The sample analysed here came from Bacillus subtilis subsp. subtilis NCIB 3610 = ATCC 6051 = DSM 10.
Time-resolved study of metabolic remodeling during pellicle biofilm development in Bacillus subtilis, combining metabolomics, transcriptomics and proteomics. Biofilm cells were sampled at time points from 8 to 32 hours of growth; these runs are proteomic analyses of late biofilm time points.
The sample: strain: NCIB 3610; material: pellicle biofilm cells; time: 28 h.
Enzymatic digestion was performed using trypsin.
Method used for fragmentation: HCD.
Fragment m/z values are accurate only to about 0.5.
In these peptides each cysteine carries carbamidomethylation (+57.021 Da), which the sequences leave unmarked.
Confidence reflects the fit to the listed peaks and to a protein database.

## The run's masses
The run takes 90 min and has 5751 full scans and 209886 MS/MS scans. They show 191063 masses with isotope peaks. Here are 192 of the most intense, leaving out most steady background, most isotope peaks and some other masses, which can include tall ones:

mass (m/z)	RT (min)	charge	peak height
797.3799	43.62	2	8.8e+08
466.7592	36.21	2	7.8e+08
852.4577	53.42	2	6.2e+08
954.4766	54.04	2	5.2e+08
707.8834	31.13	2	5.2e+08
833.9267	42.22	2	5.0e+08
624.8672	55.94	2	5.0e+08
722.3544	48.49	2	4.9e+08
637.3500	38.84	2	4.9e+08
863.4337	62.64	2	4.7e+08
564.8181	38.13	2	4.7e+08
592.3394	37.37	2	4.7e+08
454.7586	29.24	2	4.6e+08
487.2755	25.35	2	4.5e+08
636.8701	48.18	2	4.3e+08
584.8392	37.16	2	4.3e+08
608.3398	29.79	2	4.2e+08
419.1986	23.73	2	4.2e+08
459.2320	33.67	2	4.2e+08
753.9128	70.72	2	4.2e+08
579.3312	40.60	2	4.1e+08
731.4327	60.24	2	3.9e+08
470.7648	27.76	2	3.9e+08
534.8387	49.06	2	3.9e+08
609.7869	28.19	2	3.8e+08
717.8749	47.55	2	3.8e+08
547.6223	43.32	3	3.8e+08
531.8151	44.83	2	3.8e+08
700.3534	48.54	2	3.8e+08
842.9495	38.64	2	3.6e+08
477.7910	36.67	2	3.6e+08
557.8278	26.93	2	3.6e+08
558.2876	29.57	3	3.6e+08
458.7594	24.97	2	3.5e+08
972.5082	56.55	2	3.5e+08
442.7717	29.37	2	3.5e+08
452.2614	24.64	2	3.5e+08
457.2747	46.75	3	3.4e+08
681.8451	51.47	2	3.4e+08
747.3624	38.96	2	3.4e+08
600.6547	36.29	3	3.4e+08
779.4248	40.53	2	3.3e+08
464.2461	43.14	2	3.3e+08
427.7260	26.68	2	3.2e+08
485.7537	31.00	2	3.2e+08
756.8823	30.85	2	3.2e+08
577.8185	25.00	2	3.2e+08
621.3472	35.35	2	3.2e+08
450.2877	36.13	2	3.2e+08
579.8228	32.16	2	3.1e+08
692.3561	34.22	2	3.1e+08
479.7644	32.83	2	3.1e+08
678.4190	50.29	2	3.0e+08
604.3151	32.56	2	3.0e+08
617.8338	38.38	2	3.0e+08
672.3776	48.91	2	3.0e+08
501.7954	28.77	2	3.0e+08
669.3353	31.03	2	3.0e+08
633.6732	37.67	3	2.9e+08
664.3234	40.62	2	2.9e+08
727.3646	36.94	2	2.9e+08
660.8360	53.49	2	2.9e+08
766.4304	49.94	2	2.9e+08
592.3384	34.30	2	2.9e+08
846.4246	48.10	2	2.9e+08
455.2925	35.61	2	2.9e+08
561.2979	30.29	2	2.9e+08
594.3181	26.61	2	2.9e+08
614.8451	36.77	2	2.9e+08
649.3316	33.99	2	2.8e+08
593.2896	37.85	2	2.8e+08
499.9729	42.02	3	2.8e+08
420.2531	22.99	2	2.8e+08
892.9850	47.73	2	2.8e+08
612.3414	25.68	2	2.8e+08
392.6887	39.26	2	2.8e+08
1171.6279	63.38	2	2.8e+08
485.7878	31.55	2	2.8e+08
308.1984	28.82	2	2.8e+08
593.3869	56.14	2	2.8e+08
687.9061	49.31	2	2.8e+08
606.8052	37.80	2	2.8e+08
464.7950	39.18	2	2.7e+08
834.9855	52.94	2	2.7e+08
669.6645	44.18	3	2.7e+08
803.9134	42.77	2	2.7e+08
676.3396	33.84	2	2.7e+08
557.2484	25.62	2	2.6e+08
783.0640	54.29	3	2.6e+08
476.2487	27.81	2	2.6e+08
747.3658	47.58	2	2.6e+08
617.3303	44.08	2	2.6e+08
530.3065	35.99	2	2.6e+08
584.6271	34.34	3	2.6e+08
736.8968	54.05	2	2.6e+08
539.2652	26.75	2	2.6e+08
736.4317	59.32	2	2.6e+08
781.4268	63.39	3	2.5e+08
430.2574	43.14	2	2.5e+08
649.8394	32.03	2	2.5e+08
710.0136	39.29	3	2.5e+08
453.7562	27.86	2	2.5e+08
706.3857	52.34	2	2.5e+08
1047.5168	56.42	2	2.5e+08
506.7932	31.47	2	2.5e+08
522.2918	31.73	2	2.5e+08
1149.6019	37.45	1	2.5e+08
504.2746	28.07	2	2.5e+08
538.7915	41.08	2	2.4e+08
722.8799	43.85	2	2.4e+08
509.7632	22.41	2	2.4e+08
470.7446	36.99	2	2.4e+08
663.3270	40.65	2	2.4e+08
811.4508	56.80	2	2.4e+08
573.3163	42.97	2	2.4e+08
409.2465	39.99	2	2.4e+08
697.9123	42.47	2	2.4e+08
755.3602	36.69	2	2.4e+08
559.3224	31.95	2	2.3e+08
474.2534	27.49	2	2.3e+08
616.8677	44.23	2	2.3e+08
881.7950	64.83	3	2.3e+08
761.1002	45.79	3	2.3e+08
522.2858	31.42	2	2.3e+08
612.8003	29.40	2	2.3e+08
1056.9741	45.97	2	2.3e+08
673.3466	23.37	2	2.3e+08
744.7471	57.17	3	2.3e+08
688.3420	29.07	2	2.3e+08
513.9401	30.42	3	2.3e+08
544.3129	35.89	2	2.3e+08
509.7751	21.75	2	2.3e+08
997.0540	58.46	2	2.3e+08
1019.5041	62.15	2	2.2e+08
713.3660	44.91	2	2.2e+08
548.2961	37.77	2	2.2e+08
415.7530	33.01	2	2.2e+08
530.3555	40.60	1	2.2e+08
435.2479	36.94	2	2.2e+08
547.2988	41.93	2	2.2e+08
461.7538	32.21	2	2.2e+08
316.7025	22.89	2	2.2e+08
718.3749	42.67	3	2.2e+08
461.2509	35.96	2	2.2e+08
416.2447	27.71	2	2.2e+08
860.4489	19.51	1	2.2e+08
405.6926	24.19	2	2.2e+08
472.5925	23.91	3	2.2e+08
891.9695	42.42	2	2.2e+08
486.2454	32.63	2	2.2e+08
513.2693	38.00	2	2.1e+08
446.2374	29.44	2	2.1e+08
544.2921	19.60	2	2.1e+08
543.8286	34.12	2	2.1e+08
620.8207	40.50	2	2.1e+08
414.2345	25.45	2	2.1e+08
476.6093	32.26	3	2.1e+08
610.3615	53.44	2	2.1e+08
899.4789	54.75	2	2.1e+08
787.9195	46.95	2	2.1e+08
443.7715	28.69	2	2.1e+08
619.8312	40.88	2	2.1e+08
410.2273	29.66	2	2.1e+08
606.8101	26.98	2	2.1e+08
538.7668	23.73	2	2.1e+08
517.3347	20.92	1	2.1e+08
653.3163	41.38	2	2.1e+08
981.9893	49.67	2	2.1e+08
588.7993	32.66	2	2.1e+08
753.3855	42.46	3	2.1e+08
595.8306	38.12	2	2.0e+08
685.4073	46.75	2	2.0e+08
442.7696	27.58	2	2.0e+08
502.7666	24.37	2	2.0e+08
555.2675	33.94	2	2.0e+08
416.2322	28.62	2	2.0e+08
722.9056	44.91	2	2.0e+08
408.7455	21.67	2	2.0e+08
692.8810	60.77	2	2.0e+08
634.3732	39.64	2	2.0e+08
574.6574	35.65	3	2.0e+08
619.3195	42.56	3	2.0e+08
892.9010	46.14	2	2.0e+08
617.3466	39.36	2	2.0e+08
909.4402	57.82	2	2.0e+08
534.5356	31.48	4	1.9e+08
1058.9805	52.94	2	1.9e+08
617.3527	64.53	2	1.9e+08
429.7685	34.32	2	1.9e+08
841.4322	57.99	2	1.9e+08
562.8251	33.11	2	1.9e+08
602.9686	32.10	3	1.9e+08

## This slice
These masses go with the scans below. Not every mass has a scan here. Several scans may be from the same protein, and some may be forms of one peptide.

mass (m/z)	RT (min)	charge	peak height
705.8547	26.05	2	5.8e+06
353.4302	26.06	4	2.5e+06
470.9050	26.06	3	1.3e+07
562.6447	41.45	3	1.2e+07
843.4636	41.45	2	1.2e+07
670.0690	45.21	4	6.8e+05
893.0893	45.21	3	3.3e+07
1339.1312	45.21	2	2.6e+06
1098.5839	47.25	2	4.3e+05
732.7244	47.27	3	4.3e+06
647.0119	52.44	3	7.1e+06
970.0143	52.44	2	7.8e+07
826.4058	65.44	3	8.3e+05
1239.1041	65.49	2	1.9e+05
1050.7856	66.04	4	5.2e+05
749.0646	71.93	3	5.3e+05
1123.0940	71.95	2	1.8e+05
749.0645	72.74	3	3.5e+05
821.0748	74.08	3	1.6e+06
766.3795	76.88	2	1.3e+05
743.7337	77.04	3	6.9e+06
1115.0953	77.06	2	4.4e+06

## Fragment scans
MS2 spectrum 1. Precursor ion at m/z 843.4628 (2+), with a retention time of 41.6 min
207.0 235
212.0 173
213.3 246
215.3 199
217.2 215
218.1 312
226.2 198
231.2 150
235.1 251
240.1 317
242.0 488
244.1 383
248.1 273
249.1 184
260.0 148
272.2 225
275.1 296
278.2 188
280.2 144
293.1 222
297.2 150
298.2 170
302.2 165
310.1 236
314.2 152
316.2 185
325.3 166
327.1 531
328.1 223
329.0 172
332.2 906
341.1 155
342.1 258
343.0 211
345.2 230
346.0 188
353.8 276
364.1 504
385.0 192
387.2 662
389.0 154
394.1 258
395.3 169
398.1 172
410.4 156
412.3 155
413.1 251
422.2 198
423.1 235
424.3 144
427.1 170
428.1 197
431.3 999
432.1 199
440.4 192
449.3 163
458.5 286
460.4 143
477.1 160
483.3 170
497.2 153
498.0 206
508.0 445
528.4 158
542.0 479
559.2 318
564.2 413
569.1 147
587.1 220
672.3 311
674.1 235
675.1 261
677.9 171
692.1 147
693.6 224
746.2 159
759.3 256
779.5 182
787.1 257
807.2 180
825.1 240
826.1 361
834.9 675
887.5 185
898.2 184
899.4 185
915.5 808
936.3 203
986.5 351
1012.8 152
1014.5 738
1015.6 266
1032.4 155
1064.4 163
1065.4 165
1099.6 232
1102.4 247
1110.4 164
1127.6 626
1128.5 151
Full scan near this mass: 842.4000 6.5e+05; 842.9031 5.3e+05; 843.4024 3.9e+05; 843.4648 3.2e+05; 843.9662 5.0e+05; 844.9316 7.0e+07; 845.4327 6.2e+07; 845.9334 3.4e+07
Potential peptides:
- RDDLSSLQVLQVGGAK (0.99)
From: 2,3-dihydroxybenzoate-AMP ligase (dhbE, P40871)
Fragment assignments: y2 at 218.1, a2 at 244.1, b2 at 272.2, y3 at 275.1, y4-H2O at 314.2, y4 at 332.2, b3 at 387.2, y5 at 431.3, y5 iso1 at 432.1, b4-NH3 at 483.3, y6 at 559.2, b5 at 587.1, y7 at 672.3, parent-H2O++ at 834.9, b8 at 915.5, b9 at 1014.5, b9 iso1 at 1015.6, y11 at 1099.6, b10 at 1127.6, b10 iso1 at 1128.5

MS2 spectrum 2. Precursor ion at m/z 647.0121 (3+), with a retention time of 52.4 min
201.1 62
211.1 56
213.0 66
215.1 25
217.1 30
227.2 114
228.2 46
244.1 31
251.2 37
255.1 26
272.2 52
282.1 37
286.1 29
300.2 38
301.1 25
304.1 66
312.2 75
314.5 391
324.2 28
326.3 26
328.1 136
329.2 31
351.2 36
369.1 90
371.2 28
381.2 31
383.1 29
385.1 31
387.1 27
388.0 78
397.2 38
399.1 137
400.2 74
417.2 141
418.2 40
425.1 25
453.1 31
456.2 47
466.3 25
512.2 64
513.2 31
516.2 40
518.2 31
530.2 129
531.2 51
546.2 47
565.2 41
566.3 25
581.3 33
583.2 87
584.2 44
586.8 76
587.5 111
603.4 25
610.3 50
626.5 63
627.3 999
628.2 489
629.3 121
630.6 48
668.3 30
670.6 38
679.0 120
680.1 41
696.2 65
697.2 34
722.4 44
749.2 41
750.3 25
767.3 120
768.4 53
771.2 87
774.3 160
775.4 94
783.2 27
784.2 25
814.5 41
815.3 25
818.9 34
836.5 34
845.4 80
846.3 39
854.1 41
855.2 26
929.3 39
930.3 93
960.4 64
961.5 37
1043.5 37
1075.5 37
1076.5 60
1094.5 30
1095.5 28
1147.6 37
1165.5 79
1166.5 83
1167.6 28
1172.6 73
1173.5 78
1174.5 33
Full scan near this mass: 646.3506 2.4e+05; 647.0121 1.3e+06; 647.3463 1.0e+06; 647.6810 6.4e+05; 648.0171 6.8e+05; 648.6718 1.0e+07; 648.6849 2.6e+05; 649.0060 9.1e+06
Potential peptides:
- VVLSPSPSPDDAFPLIER (0.99)
From: 2,3-dihydroxybenzoate-AMP ligase (dhbE, P40871)
Fragment assignments: y2 at 304.1, y5++ at 314.5, b4 at 399.1, y3 at 417.2, y3 iso1 at 418.2, y4-H2O at 512.2, y4 at 530.2, y4 iso1 at 531.2, b6-H2O at 565.2, b6 or b12++ at 583.2, y5-NH3 at 610.3, y5 at 627.3, y5 iso1 at 628.2, y12++ at 679.0, b8 at 767.3, b8 iso1 at 768.4, y14++ at 771.2, y6 at 774.3, y6 iso1 at 775.4, y7 at 845.4, y8 at 960.4, y8 iso1 at 961.5, y9 at 1075.5, b11 at 1094.5, b12 at 1165.5, y10 at 1172.6

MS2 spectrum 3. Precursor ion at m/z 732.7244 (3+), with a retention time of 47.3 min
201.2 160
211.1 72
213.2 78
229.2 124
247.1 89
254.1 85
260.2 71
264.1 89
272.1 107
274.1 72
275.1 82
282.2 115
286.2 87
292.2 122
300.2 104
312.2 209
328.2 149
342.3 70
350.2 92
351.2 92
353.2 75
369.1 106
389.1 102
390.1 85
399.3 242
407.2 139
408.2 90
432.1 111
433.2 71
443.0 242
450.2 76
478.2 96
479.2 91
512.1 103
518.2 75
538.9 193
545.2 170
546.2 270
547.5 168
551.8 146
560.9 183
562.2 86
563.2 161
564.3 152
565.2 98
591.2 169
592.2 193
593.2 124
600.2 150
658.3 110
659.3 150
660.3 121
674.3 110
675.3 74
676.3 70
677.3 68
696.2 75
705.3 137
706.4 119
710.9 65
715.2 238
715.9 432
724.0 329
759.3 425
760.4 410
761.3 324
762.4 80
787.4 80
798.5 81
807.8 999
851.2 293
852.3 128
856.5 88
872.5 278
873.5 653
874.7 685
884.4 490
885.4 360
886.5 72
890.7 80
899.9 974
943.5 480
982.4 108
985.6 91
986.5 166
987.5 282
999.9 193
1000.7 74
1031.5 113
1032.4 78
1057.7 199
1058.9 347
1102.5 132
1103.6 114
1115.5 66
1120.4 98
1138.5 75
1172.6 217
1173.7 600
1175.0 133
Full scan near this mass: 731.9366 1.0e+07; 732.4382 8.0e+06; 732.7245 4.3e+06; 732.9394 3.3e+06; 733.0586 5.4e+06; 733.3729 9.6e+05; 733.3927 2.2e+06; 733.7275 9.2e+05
Compared with scan 2, this peptide measures about 257.14 Da heavier. Shared peaks include scan 2's b4. Shifted by that mass, divided by the ion's charge: that scan's y3 to 674.3 (y5 here), y4 to 787.4 (y6 here), y5 to 884.4 (y7 here), y5++ to 443.0 (y7++ here), y6 to 1031.5 (y8 here).
Potential peptides:
- VVLSPSPSPDDAFPLIEREK (0.99)
From: 2,3-dihydroxybenzoate-AMP ligase (dhbE, P40871)
Fragment assignments: b3 at 312.2, b4 at 399.3, y3 at 432.1, y7++ at 443.0, y14+++ or b11-H2O++ at 538.9, y5 at 674.3, b14++ at 705.3, y13++ at 759.3, y6 at 787.4, y14++ at 807.8, y15++ at 851.2, y7 at 884.4, y16++ at 899.9, y18++ at 999.9, y8 at 1031.5, y8 iso1 at 1032.4, y9 at 1102.5, y9 iso1 at 1103.6

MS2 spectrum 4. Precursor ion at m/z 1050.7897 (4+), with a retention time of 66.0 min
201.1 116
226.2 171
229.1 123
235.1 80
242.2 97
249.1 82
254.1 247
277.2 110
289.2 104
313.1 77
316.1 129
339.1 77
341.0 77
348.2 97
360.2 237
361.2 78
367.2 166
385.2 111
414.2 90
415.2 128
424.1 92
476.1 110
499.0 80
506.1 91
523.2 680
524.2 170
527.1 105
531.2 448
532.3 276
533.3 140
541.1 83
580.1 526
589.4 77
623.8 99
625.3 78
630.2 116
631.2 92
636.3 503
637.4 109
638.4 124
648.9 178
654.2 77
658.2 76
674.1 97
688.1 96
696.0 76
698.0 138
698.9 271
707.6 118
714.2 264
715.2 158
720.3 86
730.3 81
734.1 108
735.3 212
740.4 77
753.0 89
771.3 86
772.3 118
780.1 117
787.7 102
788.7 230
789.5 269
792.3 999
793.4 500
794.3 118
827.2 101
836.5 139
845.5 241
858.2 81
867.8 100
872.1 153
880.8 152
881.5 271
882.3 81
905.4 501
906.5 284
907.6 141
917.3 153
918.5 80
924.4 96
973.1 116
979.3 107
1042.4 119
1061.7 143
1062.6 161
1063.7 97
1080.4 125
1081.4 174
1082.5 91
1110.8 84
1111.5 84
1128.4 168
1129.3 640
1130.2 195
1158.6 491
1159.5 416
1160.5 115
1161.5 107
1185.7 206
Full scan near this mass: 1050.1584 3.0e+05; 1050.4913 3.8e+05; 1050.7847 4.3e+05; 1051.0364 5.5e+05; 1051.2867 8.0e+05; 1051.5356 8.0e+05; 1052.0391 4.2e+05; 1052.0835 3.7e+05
Potential peptides:
- SVEVCWLDHSTVYLAALPMAHNYPLSSPGVLGVLYAGGR (0.90)
From: 2,3-dihydroxybenzoate-AMP ligase (dhbE, P40871)
Fragment assignments: y3 at 289.2, b3 at 316.1, y4 at 360.2, y4 iso1 at 361.2, b4 at 415.2, y5 at 523.2, y5 iso1 at 524.2, y11++ at 531.2, y6 at 636.3, y6 iso1 at 637.4, y7 at 735.3, y8 at 792.3, y8 iso1 at 793.4, b14++ at 845.5, y9 at 905.4, y9 iso1 at 906.5, b17++ at 973.1, y11 at 1061.7, y12 at 1158.6, y12 iso1 at 1159.5

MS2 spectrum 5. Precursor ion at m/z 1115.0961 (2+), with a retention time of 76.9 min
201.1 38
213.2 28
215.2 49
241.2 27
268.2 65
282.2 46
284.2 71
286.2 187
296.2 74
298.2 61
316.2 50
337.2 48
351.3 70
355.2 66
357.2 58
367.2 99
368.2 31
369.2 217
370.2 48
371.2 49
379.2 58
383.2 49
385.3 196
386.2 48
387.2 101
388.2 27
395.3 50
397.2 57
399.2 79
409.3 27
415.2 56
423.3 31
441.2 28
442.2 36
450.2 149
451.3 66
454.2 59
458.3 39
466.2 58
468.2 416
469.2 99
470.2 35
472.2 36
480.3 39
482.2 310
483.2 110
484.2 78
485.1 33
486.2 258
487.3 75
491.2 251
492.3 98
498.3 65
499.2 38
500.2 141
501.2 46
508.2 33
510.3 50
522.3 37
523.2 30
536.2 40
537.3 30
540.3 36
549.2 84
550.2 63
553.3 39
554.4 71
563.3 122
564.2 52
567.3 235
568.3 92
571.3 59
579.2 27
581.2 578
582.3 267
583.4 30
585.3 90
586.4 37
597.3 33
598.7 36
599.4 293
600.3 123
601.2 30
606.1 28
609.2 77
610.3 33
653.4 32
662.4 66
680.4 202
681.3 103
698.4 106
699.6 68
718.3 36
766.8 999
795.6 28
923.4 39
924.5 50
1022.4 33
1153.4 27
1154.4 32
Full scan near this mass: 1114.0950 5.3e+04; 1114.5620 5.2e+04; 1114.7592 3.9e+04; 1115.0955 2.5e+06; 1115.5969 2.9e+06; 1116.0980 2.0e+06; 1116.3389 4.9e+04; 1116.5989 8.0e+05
Potential peptides:
- VTITALVPPLAMVWMDAASSR (0.99)
From: 2,3-dihydroxybenzoate-AMP ligase (dhbE, P40871)
Fragment assignments: b2 at 201.1, a3 at 286.2, b3-H2O at 296.2, a4 at 387.2, b4-H2O at 397.2, b4 at 415.2, a5 at 458.3, b5-H2O at 468.2, b5-H2O iso1 at 469.2, b5 at 486.2, b5 iso1 at 487.3, y5 at 491.2, y5 iso1 at 492.3, a6 at 571.3, b6-H2O at 581.2, b6-H2O iso1 at 582.3, b6 at 599.4, b6 iso1 at 600.3, y6 at 606.1, b7-H2O at 680.4, b7-H2O iso1 at 681.3, b7 at 698.4, y14++ at 766.8, b8 at 795.6, y8 at 923.4, y9 at 1022.4, y10 at 1153.4

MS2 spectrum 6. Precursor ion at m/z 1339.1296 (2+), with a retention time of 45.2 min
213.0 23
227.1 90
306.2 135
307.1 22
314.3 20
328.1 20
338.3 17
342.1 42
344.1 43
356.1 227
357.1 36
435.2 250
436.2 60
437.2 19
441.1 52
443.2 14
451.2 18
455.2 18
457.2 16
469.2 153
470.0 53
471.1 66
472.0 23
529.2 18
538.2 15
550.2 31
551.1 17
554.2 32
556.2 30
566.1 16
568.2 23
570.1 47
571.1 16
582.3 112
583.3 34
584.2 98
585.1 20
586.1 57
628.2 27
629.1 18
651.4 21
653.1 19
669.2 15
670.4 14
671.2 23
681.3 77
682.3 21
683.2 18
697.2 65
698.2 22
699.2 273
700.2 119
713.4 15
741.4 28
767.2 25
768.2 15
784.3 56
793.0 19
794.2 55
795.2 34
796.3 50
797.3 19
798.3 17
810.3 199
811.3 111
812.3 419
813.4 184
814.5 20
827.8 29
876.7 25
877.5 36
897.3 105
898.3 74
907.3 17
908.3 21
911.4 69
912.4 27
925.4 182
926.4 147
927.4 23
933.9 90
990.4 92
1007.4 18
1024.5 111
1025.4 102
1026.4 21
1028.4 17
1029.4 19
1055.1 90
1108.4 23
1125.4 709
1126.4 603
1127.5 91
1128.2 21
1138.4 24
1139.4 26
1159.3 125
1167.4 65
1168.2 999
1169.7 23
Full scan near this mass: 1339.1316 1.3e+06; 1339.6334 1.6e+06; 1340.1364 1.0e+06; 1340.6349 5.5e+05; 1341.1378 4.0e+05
Potential peptides:
- LDDPEEIIVNTQGKPMSPYDEMR (0.99)
From: 2,3-dihydroxybenzoate-AMP ligase (dhbE, P40871)
Fragment assignments: y2 at 306.2, b3 at 344.1, y3 at 435.2, y3 iso1 at 436.2, b4 at 441.1, y4 at 550.2, a6 at 671.2, b6-H2O at 681.3, b6-H2O iso1 at 682.3, b6 at 699.2, b6 iso1 at 700.2, a7 at 784.3, b7-H2O at 794.2, b7-H2O iso1 at 795.2, y6 at 810.3, y6 iso1 at 811.3, b7 at 812.3, b7 iso1 at 813.4, y7 at 897.3, y7 iso1 at 898.3, b8 at 925.4, y16++ at 933.9, y17++ at 990.4, b9 at 1024.5, y8 at 1028.4, y9-NH3 at 1108.4, y9 at 1125.4, y9 iso1 at 1126.4, b10 at 1138.4

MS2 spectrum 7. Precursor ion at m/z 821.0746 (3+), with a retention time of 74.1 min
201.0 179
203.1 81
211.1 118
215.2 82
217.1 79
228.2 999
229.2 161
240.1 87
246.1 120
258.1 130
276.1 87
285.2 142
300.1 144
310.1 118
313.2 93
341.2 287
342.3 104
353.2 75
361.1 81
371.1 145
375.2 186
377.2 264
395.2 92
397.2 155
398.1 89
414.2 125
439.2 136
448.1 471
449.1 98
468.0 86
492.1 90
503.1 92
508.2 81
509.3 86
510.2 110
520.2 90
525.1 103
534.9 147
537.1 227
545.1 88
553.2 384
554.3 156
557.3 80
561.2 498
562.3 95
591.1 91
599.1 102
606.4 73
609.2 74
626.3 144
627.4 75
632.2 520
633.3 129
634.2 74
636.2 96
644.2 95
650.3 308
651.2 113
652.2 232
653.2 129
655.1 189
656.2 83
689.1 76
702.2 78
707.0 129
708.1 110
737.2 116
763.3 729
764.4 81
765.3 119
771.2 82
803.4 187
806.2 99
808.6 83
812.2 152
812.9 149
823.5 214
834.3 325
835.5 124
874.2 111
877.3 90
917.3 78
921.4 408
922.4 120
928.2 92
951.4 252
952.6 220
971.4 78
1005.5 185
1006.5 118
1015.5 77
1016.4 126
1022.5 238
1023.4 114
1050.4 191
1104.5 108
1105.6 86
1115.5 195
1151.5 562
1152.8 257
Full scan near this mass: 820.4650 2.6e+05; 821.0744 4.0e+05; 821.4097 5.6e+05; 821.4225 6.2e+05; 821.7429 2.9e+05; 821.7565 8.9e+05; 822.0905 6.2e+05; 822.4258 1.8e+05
Potential peptides:
- AVFGCTLQQVFGMAEGLVNYTR (0.90)
From: 2,3-dihydroxybenzoate-AMP ligase (dhbE, P40871)
Fragment assignments: y2-H2O at 258.1, y2 at 276.1, b3-H2O at 300.1, b4 at 375.2, y3 at 439.2, y4 at 553.2, y4 iso1 at 554.3, b11++ at 626.3, b6 at 636.2, y6 at 765.3, y8 at 951.4, b9 at 1005.5, b9 iso1 at 1006.5, y9 at 1022.5, y9 iso1 at 1023.4, b10 at 1104.5, b10 iso1 at 1105.6

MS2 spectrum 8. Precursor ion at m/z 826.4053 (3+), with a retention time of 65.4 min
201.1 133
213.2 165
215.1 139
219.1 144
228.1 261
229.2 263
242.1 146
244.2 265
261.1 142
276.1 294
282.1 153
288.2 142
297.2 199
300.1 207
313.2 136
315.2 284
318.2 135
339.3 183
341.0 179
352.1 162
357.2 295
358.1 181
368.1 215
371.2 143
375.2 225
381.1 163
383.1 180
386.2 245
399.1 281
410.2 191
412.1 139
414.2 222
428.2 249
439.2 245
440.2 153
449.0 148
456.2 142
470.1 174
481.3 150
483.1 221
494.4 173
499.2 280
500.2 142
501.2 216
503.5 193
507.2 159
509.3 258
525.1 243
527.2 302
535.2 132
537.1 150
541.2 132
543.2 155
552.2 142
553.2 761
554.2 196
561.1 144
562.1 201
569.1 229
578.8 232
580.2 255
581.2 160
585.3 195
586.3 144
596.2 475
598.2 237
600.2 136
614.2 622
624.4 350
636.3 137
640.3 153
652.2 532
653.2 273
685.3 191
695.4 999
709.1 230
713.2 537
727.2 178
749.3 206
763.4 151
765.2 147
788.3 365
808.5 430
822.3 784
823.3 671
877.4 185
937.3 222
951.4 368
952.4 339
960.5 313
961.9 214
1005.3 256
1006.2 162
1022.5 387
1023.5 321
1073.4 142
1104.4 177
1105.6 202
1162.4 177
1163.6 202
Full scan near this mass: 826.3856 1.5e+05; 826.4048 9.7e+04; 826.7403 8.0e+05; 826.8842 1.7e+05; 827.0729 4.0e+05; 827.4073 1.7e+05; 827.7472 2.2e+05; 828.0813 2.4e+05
Compared with scan 7, this peptide measures about 15.99 Da heavier. Recurring here: that scan's b10, y2, y3, y4, y8 and y9.
Potential peptides:
- AVFGCTLQQVFGM[+15.9949]AEGLVNYTR (0.99)
From: 2,3-dihydroxybenzoate-AMP ligase (dhbE, P40871)
Fragment assignments: y2 at 276.1, b3-H2O at 300.1, b3 at 318.2, y3 at 439.2, b5 or y4-H2O at 535.2, y4 at 553.2, y4 iso1 at 554.2, y11++ at 614.2, y5 at 652.2, y5 iso1 at 653.2, b7 at 749.3, y7 at 822.3, b8 at 877.4, y8 at 951.4, y9 at 1022.5, y9 iso1 at 1023.5, b10 at 1104.4

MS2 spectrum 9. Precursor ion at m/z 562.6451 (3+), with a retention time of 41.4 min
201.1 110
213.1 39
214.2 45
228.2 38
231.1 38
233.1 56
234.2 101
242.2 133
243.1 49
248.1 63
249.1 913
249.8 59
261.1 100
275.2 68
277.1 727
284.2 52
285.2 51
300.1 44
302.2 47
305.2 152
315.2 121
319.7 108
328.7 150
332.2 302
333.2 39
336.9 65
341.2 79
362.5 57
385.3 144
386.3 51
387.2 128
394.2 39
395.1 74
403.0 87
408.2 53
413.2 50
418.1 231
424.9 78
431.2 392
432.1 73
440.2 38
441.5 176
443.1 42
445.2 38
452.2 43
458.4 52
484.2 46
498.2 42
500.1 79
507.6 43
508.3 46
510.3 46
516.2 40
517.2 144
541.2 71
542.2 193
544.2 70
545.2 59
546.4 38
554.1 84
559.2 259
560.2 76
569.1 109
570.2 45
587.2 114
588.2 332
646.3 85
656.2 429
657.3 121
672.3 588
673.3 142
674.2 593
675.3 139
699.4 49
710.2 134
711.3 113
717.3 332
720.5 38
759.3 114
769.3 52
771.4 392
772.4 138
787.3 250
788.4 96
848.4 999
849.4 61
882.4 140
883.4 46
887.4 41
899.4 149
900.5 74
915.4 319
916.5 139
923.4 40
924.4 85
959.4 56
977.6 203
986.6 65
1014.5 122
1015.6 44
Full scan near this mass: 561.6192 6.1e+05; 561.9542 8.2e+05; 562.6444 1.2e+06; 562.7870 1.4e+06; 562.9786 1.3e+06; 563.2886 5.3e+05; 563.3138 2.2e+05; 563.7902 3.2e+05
Same neutral mass as scan 1, at another charge and at about the same time. Shared peaks include that scan's b5, b8, b9, y3, y4, y5, y6 and y7.
Potential peptides:
- RDDLSSLQVLQVGGAK (0.99)
From: 2,3-dihydroxybenzoate-AMP ligase (dhbE, P40871)
Fragment assignments: y2-NH3 at 201.1, y3 at 275.2, y4 at 332.2, b3 at 387.2, y5-H2O at 413.2, y5 at 431.2, y5 iso1 at 432.1, b4 at 500.1, y6-NH3 at 542.2, y6 at 559.2, y6 iso1 at 560.2, b5 at 587.2, a6 at 646.3, b6-H2O at 656.2, b6-H2O iso1 at 657.3, y7 at 672.3, y7 iso1 at 673.3, b6 at 674.2, b6 iso1 at 675.3, a7 at 759.3, b7-H2O at 769.3, y8 at 771.4, y8 iso1 at 772.4, b7 at 787.3, b7 iso1 at 788.4, y9-NH3 at 882.4, y9-NH3 iso1 at 883.4, y9 at 899.4, y9 iso1 at 900.5, b8 at 915.4, b8 iso1 at 916.5, b9 at 1014.5, b9 iso1 at 1015.6

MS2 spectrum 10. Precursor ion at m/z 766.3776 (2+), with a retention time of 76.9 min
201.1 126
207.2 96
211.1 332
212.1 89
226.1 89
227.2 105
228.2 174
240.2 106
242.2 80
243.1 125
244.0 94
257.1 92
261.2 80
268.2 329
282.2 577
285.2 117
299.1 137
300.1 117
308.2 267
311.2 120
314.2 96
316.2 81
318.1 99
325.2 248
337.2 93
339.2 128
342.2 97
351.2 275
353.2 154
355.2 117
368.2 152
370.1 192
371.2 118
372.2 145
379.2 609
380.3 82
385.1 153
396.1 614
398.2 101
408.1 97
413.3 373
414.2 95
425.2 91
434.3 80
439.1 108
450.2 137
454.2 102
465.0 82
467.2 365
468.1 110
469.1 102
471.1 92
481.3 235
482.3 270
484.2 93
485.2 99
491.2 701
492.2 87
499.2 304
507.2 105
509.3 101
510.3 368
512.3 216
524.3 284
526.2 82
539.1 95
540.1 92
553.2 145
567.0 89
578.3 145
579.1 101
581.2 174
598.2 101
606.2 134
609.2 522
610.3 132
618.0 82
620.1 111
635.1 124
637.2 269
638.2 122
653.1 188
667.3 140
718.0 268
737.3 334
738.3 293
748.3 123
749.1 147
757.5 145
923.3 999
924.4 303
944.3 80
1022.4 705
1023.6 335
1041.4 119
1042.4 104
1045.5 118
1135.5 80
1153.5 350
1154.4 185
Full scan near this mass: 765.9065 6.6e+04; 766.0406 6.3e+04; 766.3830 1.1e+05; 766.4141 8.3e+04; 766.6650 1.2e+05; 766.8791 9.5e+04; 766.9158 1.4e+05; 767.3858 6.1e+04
Relative to scan 5, this peptide measures about 697.44 Da lighter. The peaks in common include that scan's y5, y6, y8, y9 and y10.
Potential peptides:
- PPLAMVWMDAASSR (0.99)
From: 2,3-dihydroxybenzoate-AMP ligase (dhbE, P40871)
Fragment assignments: b3 at 308.2, a4 at 351.2, b4 at 379.2, b4 iso1 at 380.3, a5 at 482.3, y5 at 491.2, b5 at 510.3, y6 at 606.2, b6 at 609.2, b6 iso1 at 610.3, y7 at 737.3, parent-H2O++ at 757.5, y8 at 923.3, y8 iso1 at 924.4, y9 at 1022.4, b9 at 1041.4, y10-H2O at 1135.5, y10 at 1153.5, y10 iso1 at 1154.4

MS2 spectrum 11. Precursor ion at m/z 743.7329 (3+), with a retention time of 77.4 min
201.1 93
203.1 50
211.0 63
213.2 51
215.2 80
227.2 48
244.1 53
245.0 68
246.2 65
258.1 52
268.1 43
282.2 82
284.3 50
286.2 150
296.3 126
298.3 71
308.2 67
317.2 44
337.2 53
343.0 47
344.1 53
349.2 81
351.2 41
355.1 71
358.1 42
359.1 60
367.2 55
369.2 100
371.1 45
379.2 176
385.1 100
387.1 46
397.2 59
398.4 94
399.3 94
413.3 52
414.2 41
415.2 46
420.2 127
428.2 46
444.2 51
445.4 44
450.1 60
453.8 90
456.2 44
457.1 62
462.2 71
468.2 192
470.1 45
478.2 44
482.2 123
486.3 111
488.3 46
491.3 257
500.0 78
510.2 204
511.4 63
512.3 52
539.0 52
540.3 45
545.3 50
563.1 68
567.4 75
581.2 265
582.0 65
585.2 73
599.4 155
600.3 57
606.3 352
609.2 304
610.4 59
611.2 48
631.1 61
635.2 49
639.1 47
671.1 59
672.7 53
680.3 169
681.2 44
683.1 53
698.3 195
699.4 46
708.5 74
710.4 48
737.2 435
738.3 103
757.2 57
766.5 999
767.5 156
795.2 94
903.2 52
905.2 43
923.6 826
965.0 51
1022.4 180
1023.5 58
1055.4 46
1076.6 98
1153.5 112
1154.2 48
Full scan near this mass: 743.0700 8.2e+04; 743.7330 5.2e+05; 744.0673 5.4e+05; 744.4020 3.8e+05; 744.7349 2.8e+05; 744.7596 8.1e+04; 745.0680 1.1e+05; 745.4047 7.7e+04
Same neutral mass as scan 5, in a different charge state. Recurring here: scan 5's b6, b7, y5, y6, y8, y9, y10 and y14++.
Potential peptides:
- VTITALVPPLAMVWMDAASSR (0.99)
From: 2,3-dihydroxybenzoate-AMP ligase (dhbE, P40871)
Fragment assignments: b2 at 201.1, y2-H2O at 244.1, a3 at 286.2, y3 at 349.2, y7++ at 369.2, b4-H2O at 397.2, b8++ at 398.4, b4 at 415.2, y4 at 420.2, b5-H2O at 468.2, b5 at 486.3, y5 at 491.3, b6 at 599.4, b6 iso1 at 600.3, y6 at 606.3, b7 at 698.3, b7 iso1 at 699.4, y7 at 737.2, y7 iso1 at 738.3, y14++ at 766.5, y8 at 923.6, y9 at 1022.4, y9 iso1 at 1023.5, b11 at 1076.6, y10 at 1153.5

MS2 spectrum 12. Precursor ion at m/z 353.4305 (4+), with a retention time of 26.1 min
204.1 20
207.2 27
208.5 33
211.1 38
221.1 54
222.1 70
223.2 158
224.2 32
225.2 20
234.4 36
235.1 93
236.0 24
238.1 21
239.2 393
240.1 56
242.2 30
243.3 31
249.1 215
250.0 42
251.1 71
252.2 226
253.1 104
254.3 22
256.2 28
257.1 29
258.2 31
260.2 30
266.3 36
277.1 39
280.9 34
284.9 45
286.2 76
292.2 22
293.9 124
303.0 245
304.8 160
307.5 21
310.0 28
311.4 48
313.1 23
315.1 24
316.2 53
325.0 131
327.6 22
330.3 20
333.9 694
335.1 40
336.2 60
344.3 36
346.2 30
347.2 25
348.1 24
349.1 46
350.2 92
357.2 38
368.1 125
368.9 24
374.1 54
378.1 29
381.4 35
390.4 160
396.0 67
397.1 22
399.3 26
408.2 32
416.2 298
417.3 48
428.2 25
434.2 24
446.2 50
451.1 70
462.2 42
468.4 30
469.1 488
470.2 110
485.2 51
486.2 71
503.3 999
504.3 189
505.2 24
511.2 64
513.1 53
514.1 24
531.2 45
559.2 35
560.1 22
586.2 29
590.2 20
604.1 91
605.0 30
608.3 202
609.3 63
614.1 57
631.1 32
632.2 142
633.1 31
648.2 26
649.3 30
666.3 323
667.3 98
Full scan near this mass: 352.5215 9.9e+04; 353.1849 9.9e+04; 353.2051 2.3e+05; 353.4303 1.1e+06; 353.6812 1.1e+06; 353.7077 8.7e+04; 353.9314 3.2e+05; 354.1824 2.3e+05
Potential peptides:
- THDDYIYSLKR (0.99)
From: 2,3-dihydroxybenzoate-AMP ligase (dhbE, P40871)
Fragment assignments: b4++ at 235.1, b2 at 239.2, y4++ at 252.2, y2 at 303.0, y5++ at 333.9, y6++ at 390.4, y3 at 416.2, y3 iso1 at 417.3, b4 at 469.1, b4 iso1 at 470.2, y4 at 503.3, y4 iso1 at 504.3, b5 at 632.2, b5 iso1 at 633.1, y5 at 666.3, y5 iso1 at 667.3

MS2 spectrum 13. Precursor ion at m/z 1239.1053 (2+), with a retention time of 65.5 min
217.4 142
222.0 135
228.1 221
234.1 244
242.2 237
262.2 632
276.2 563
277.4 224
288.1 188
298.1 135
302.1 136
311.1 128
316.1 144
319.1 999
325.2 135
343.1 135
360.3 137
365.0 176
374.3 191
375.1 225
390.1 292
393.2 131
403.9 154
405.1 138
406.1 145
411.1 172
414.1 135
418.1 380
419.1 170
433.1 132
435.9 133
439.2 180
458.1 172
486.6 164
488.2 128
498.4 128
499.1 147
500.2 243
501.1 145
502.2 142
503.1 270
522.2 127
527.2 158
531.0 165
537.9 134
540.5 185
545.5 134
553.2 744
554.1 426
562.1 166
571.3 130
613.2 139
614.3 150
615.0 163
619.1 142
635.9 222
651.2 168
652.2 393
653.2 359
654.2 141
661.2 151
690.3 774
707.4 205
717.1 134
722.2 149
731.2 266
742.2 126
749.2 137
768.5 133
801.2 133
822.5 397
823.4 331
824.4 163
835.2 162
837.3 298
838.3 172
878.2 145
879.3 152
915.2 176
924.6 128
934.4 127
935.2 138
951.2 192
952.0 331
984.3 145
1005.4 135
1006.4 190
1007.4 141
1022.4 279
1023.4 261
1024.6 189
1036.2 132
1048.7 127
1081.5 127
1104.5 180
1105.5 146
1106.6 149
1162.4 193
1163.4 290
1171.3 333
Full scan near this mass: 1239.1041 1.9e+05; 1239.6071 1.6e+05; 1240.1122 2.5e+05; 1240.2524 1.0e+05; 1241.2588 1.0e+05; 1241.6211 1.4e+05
The same neutral mass as scan 8, at another charge and at about the same time. Recurring here: scan 8's b7, b10, y2, y3, y4, y5, y7 and y9.
Potential peptides:
- AVFGCTLQQVFGM[+15.9949]AEGLVNYTR (0.90)
From: 2,3-dihydroxybenzoate-AMP ligase (dhbE, P40871)
Fragment assignments: y2 at 276.2, b4 at 375.1, y3 at 439.2, y4 at 553.2, y5 at 652.2, b7-H2O at 731.2, b7 at 749.2, y7 at 822.5, y8-NH3 at 934.4, b9 at 1005.4, y9 at 1022.4, b10 at 1104.5, b10 iso1 at 1105.5

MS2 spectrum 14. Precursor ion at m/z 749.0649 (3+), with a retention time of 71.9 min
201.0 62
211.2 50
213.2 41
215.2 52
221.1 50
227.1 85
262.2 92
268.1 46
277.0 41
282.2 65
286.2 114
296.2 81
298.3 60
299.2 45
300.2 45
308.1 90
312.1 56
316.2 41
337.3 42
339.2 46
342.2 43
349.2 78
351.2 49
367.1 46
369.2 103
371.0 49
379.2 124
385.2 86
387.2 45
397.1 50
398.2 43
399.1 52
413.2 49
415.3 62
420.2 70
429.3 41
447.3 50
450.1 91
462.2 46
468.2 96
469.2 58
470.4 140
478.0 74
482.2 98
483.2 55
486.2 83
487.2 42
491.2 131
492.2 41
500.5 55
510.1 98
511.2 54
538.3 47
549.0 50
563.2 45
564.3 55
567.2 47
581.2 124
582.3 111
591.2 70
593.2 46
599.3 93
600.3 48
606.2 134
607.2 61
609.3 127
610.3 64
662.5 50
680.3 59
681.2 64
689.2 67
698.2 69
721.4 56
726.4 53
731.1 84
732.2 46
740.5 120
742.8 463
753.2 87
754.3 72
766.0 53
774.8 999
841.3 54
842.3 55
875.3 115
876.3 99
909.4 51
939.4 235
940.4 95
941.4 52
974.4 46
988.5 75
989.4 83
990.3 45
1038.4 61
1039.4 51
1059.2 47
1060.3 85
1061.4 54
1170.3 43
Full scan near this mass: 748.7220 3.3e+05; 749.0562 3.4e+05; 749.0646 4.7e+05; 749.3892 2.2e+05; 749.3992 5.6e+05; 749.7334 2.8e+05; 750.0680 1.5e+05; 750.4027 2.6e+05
Relative to scan 5, this peptide measures about 16.00 Da heavier. The peaks in common include that scan's b2, b4, b5, b6, y5 and y6. Shifted by that mass, divided by the ion's charge: scan 5's y8 to 939.4, y9 to 1038.4, y14++ to 774.8.
Potential peptides:
- VTITALVPPLAMVWM[+15.9949]DAASSR (0.99)
From: 2,3-dihydroxybenzoate-AMP ligase (dhbE, P40871)
Fragment assignments: b2 at 201.0, y2 at 262.2, a3 at 286.2, b3-H2O at 296.2, b4 at 415.3, y4 at 420.2, b5-H2O at 468.2, y8++ at 470.4, b5 at 486.2, y5 at 491.2, y5 iso1 at 492.2, b6 at 599.3, b6 iso1 at 600.3, y6 at 606.2, y6 iso1 at 607.2, parent-H2O+++ at 742.8, y7 at 753.2, y14++ at 774.8, y8 at 939.4, y8 iso1 at 940.4, y9 at 1038.4, y9 iso1 at 1039.4

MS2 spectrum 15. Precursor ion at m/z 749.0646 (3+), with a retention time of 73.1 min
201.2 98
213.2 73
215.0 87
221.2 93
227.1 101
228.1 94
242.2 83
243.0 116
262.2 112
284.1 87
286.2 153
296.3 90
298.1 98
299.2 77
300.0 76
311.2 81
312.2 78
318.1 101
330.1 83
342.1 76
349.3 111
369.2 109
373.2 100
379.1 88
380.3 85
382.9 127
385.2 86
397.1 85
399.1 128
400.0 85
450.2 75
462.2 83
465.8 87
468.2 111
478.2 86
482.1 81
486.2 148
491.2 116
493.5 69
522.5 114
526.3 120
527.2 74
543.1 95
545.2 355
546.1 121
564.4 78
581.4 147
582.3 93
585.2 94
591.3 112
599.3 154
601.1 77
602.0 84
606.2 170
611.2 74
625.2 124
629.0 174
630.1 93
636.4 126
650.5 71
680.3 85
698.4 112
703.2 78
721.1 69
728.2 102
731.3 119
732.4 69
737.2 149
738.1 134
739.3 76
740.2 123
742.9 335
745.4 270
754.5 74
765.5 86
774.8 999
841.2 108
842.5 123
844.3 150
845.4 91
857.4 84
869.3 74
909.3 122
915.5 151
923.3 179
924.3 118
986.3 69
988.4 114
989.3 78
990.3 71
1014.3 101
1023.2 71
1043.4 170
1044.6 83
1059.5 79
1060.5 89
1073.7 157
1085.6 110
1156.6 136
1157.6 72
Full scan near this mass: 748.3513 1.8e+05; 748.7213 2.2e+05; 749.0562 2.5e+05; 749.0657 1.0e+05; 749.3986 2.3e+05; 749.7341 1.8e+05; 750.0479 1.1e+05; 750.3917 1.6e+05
Same precursor as scan 14. A modification may sit on another residue here, which would move the fragments between the two sites. Shared peaks include that scan's b5, b6, y2, y5, y6 and y14++.
Potential peptides:
- VTITALVPPLAM[+15.9949]VWMDAASSR (0.99)
From: 2,3-dihydroxybenzoate-AMP ligase (dhbE, P40871)
Fragment assignments: y2 at 262.2, a3 at 286.2, y3 at 349.3, y7++ at 369.2, y8++ at 462.2, b5-H2O at 468.2, b5 at 486.2, y5 at 491.2, y10++ at 585.2, b6 at 599.3, y6 at 606.2, b7 at 698.4, y7 at 737.2, parent-H2O+++ at 742.9, y14++ at 774.8, y8 at 923.3, y8 iso1 at 924.3, y19++ at 1023.2, y20++ at 1073.7

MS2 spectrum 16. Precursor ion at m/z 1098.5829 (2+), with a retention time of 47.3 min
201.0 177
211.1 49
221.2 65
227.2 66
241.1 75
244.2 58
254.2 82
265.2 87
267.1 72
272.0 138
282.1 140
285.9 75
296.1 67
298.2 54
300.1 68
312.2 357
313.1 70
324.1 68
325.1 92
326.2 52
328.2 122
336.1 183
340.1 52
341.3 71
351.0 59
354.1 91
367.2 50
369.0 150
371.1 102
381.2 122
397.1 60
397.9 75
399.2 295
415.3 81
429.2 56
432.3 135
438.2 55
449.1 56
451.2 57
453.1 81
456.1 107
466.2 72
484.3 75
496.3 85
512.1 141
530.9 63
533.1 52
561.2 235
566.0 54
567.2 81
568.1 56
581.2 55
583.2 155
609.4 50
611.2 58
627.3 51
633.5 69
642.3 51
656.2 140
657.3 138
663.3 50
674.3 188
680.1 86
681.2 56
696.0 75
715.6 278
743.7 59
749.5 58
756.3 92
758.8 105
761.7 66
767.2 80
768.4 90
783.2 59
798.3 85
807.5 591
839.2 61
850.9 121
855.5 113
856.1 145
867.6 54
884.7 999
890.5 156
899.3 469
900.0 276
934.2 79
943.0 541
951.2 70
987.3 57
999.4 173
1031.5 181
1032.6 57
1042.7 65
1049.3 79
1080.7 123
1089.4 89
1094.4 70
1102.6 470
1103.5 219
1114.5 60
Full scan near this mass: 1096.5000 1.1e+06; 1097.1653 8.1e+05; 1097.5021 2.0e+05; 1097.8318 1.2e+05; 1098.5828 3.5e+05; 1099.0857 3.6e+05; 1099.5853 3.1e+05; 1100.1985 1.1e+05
Same neutral mass as scan 3, in a different charge state and at about the same time. Recurring here: scan 3's b4, y3, y5, y8, y9, y13++, y14++ and y15++.
Potential peptides:
- VVLSPSPSPDDAFPLIEREK (0.99)
From: 2,3-dihydroxybenzoate-AMP ligase (dhbE, P40871)
Fragment assignments: b3 at 312.2, a4 at 371.1, b4-H2O at 381.2, b4 at 399.2, y3 at 432.3, b5 at 496.3, y4 at 561.2, b6 at 583.2, y5 at 674.3, y12++ at 715.6, y13++ at 758.8, b8 at 767.2, y14++ at 807.5, y15++ at 850.9, y16++ at 899.3, y17++ at 943.0, y8 at 1031.5, y8 iso1 at 1032.6, parent-H2O++ at 1089.4, b11 at 1094.4, y9 at 1102.6, y9 iso1 at 1103.5

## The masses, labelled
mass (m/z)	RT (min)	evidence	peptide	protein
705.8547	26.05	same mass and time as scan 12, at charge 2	THDDYIYSLKR	dhbE
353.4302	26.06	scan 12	THDDYIYSLKR	dhbE
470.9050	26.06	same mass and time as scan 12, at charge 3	THDDYIYSLKR	dhbE
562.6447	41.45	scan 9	RDDLSSLQVLQVGGAK	dhbE
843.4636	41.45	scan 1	RDDLSSLQVLQVGGAK	dhbE
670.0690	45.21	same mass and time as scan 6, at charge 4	LDDPEEIIVNTQGKPMSPYDEMR	dhbE
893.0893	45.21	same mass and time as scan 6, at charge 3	LDDPEEIIVNTQGKPMSPYDEMR	dhbE
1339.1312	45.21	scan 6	LDDPEEIIVNTQGKPMSPYDEMR	dhbE
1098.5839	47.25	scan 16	VVLSPSPSPDDAFPLIEREK	dhbE
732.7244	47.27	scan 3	VVLSPSPSPDDAFPLIEREK	dhbE
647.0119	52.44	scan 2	VVLSPSPSPDDAFPLIER	dhbE
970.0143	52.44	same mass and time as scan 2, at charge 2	VVLSPSPSPDDAFPLIER	dhbE
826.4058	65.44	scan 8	AVFGCTLQQVFGM[+15.9949]AEGLVNYTR	dhbE
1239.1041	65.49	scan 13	AVFGCTLQQVFGM[+15.9949]AEGLVNYTR	dhbE
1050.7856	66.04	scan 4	SVEVCWLDHSTVYLAALPMAHNYPLSSPGVLGVLYAGGR	dhbE
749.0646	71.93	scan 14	VTITALVPPLAMVWM[+15.9949]DAASSR	dhbE
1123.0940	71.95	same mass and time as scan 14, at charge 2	VTITALVPPLAMVWM[+15.9949]DAASSR	dhbE
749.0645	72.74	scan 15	VTITALVPPLAM[+15.9949]VWMDAASSR	dhbE
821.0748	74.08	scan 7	AVFGCTLQQVFGMAEGLVNYTR	dhbE
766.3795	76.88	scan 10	PPLAMVWMDAASSR	dhbE
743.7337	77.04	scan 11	VTITALVPPLAMVWMDAASSR	dhbE
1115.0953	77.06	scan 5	VTITALVPPLAMVWMDAASSR	dhbE

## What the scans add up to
- Scans 1, 2, 3, 4, 5, 6, 7, 8, 9, 10, 11, 12, 13, 14, 15 and 16: 9 peptides of 2,3-dihydroxybenzoate-AMP ligase (dhbE, P40871). These scans cover residues 203-309 and 320-364 of its 539 residues.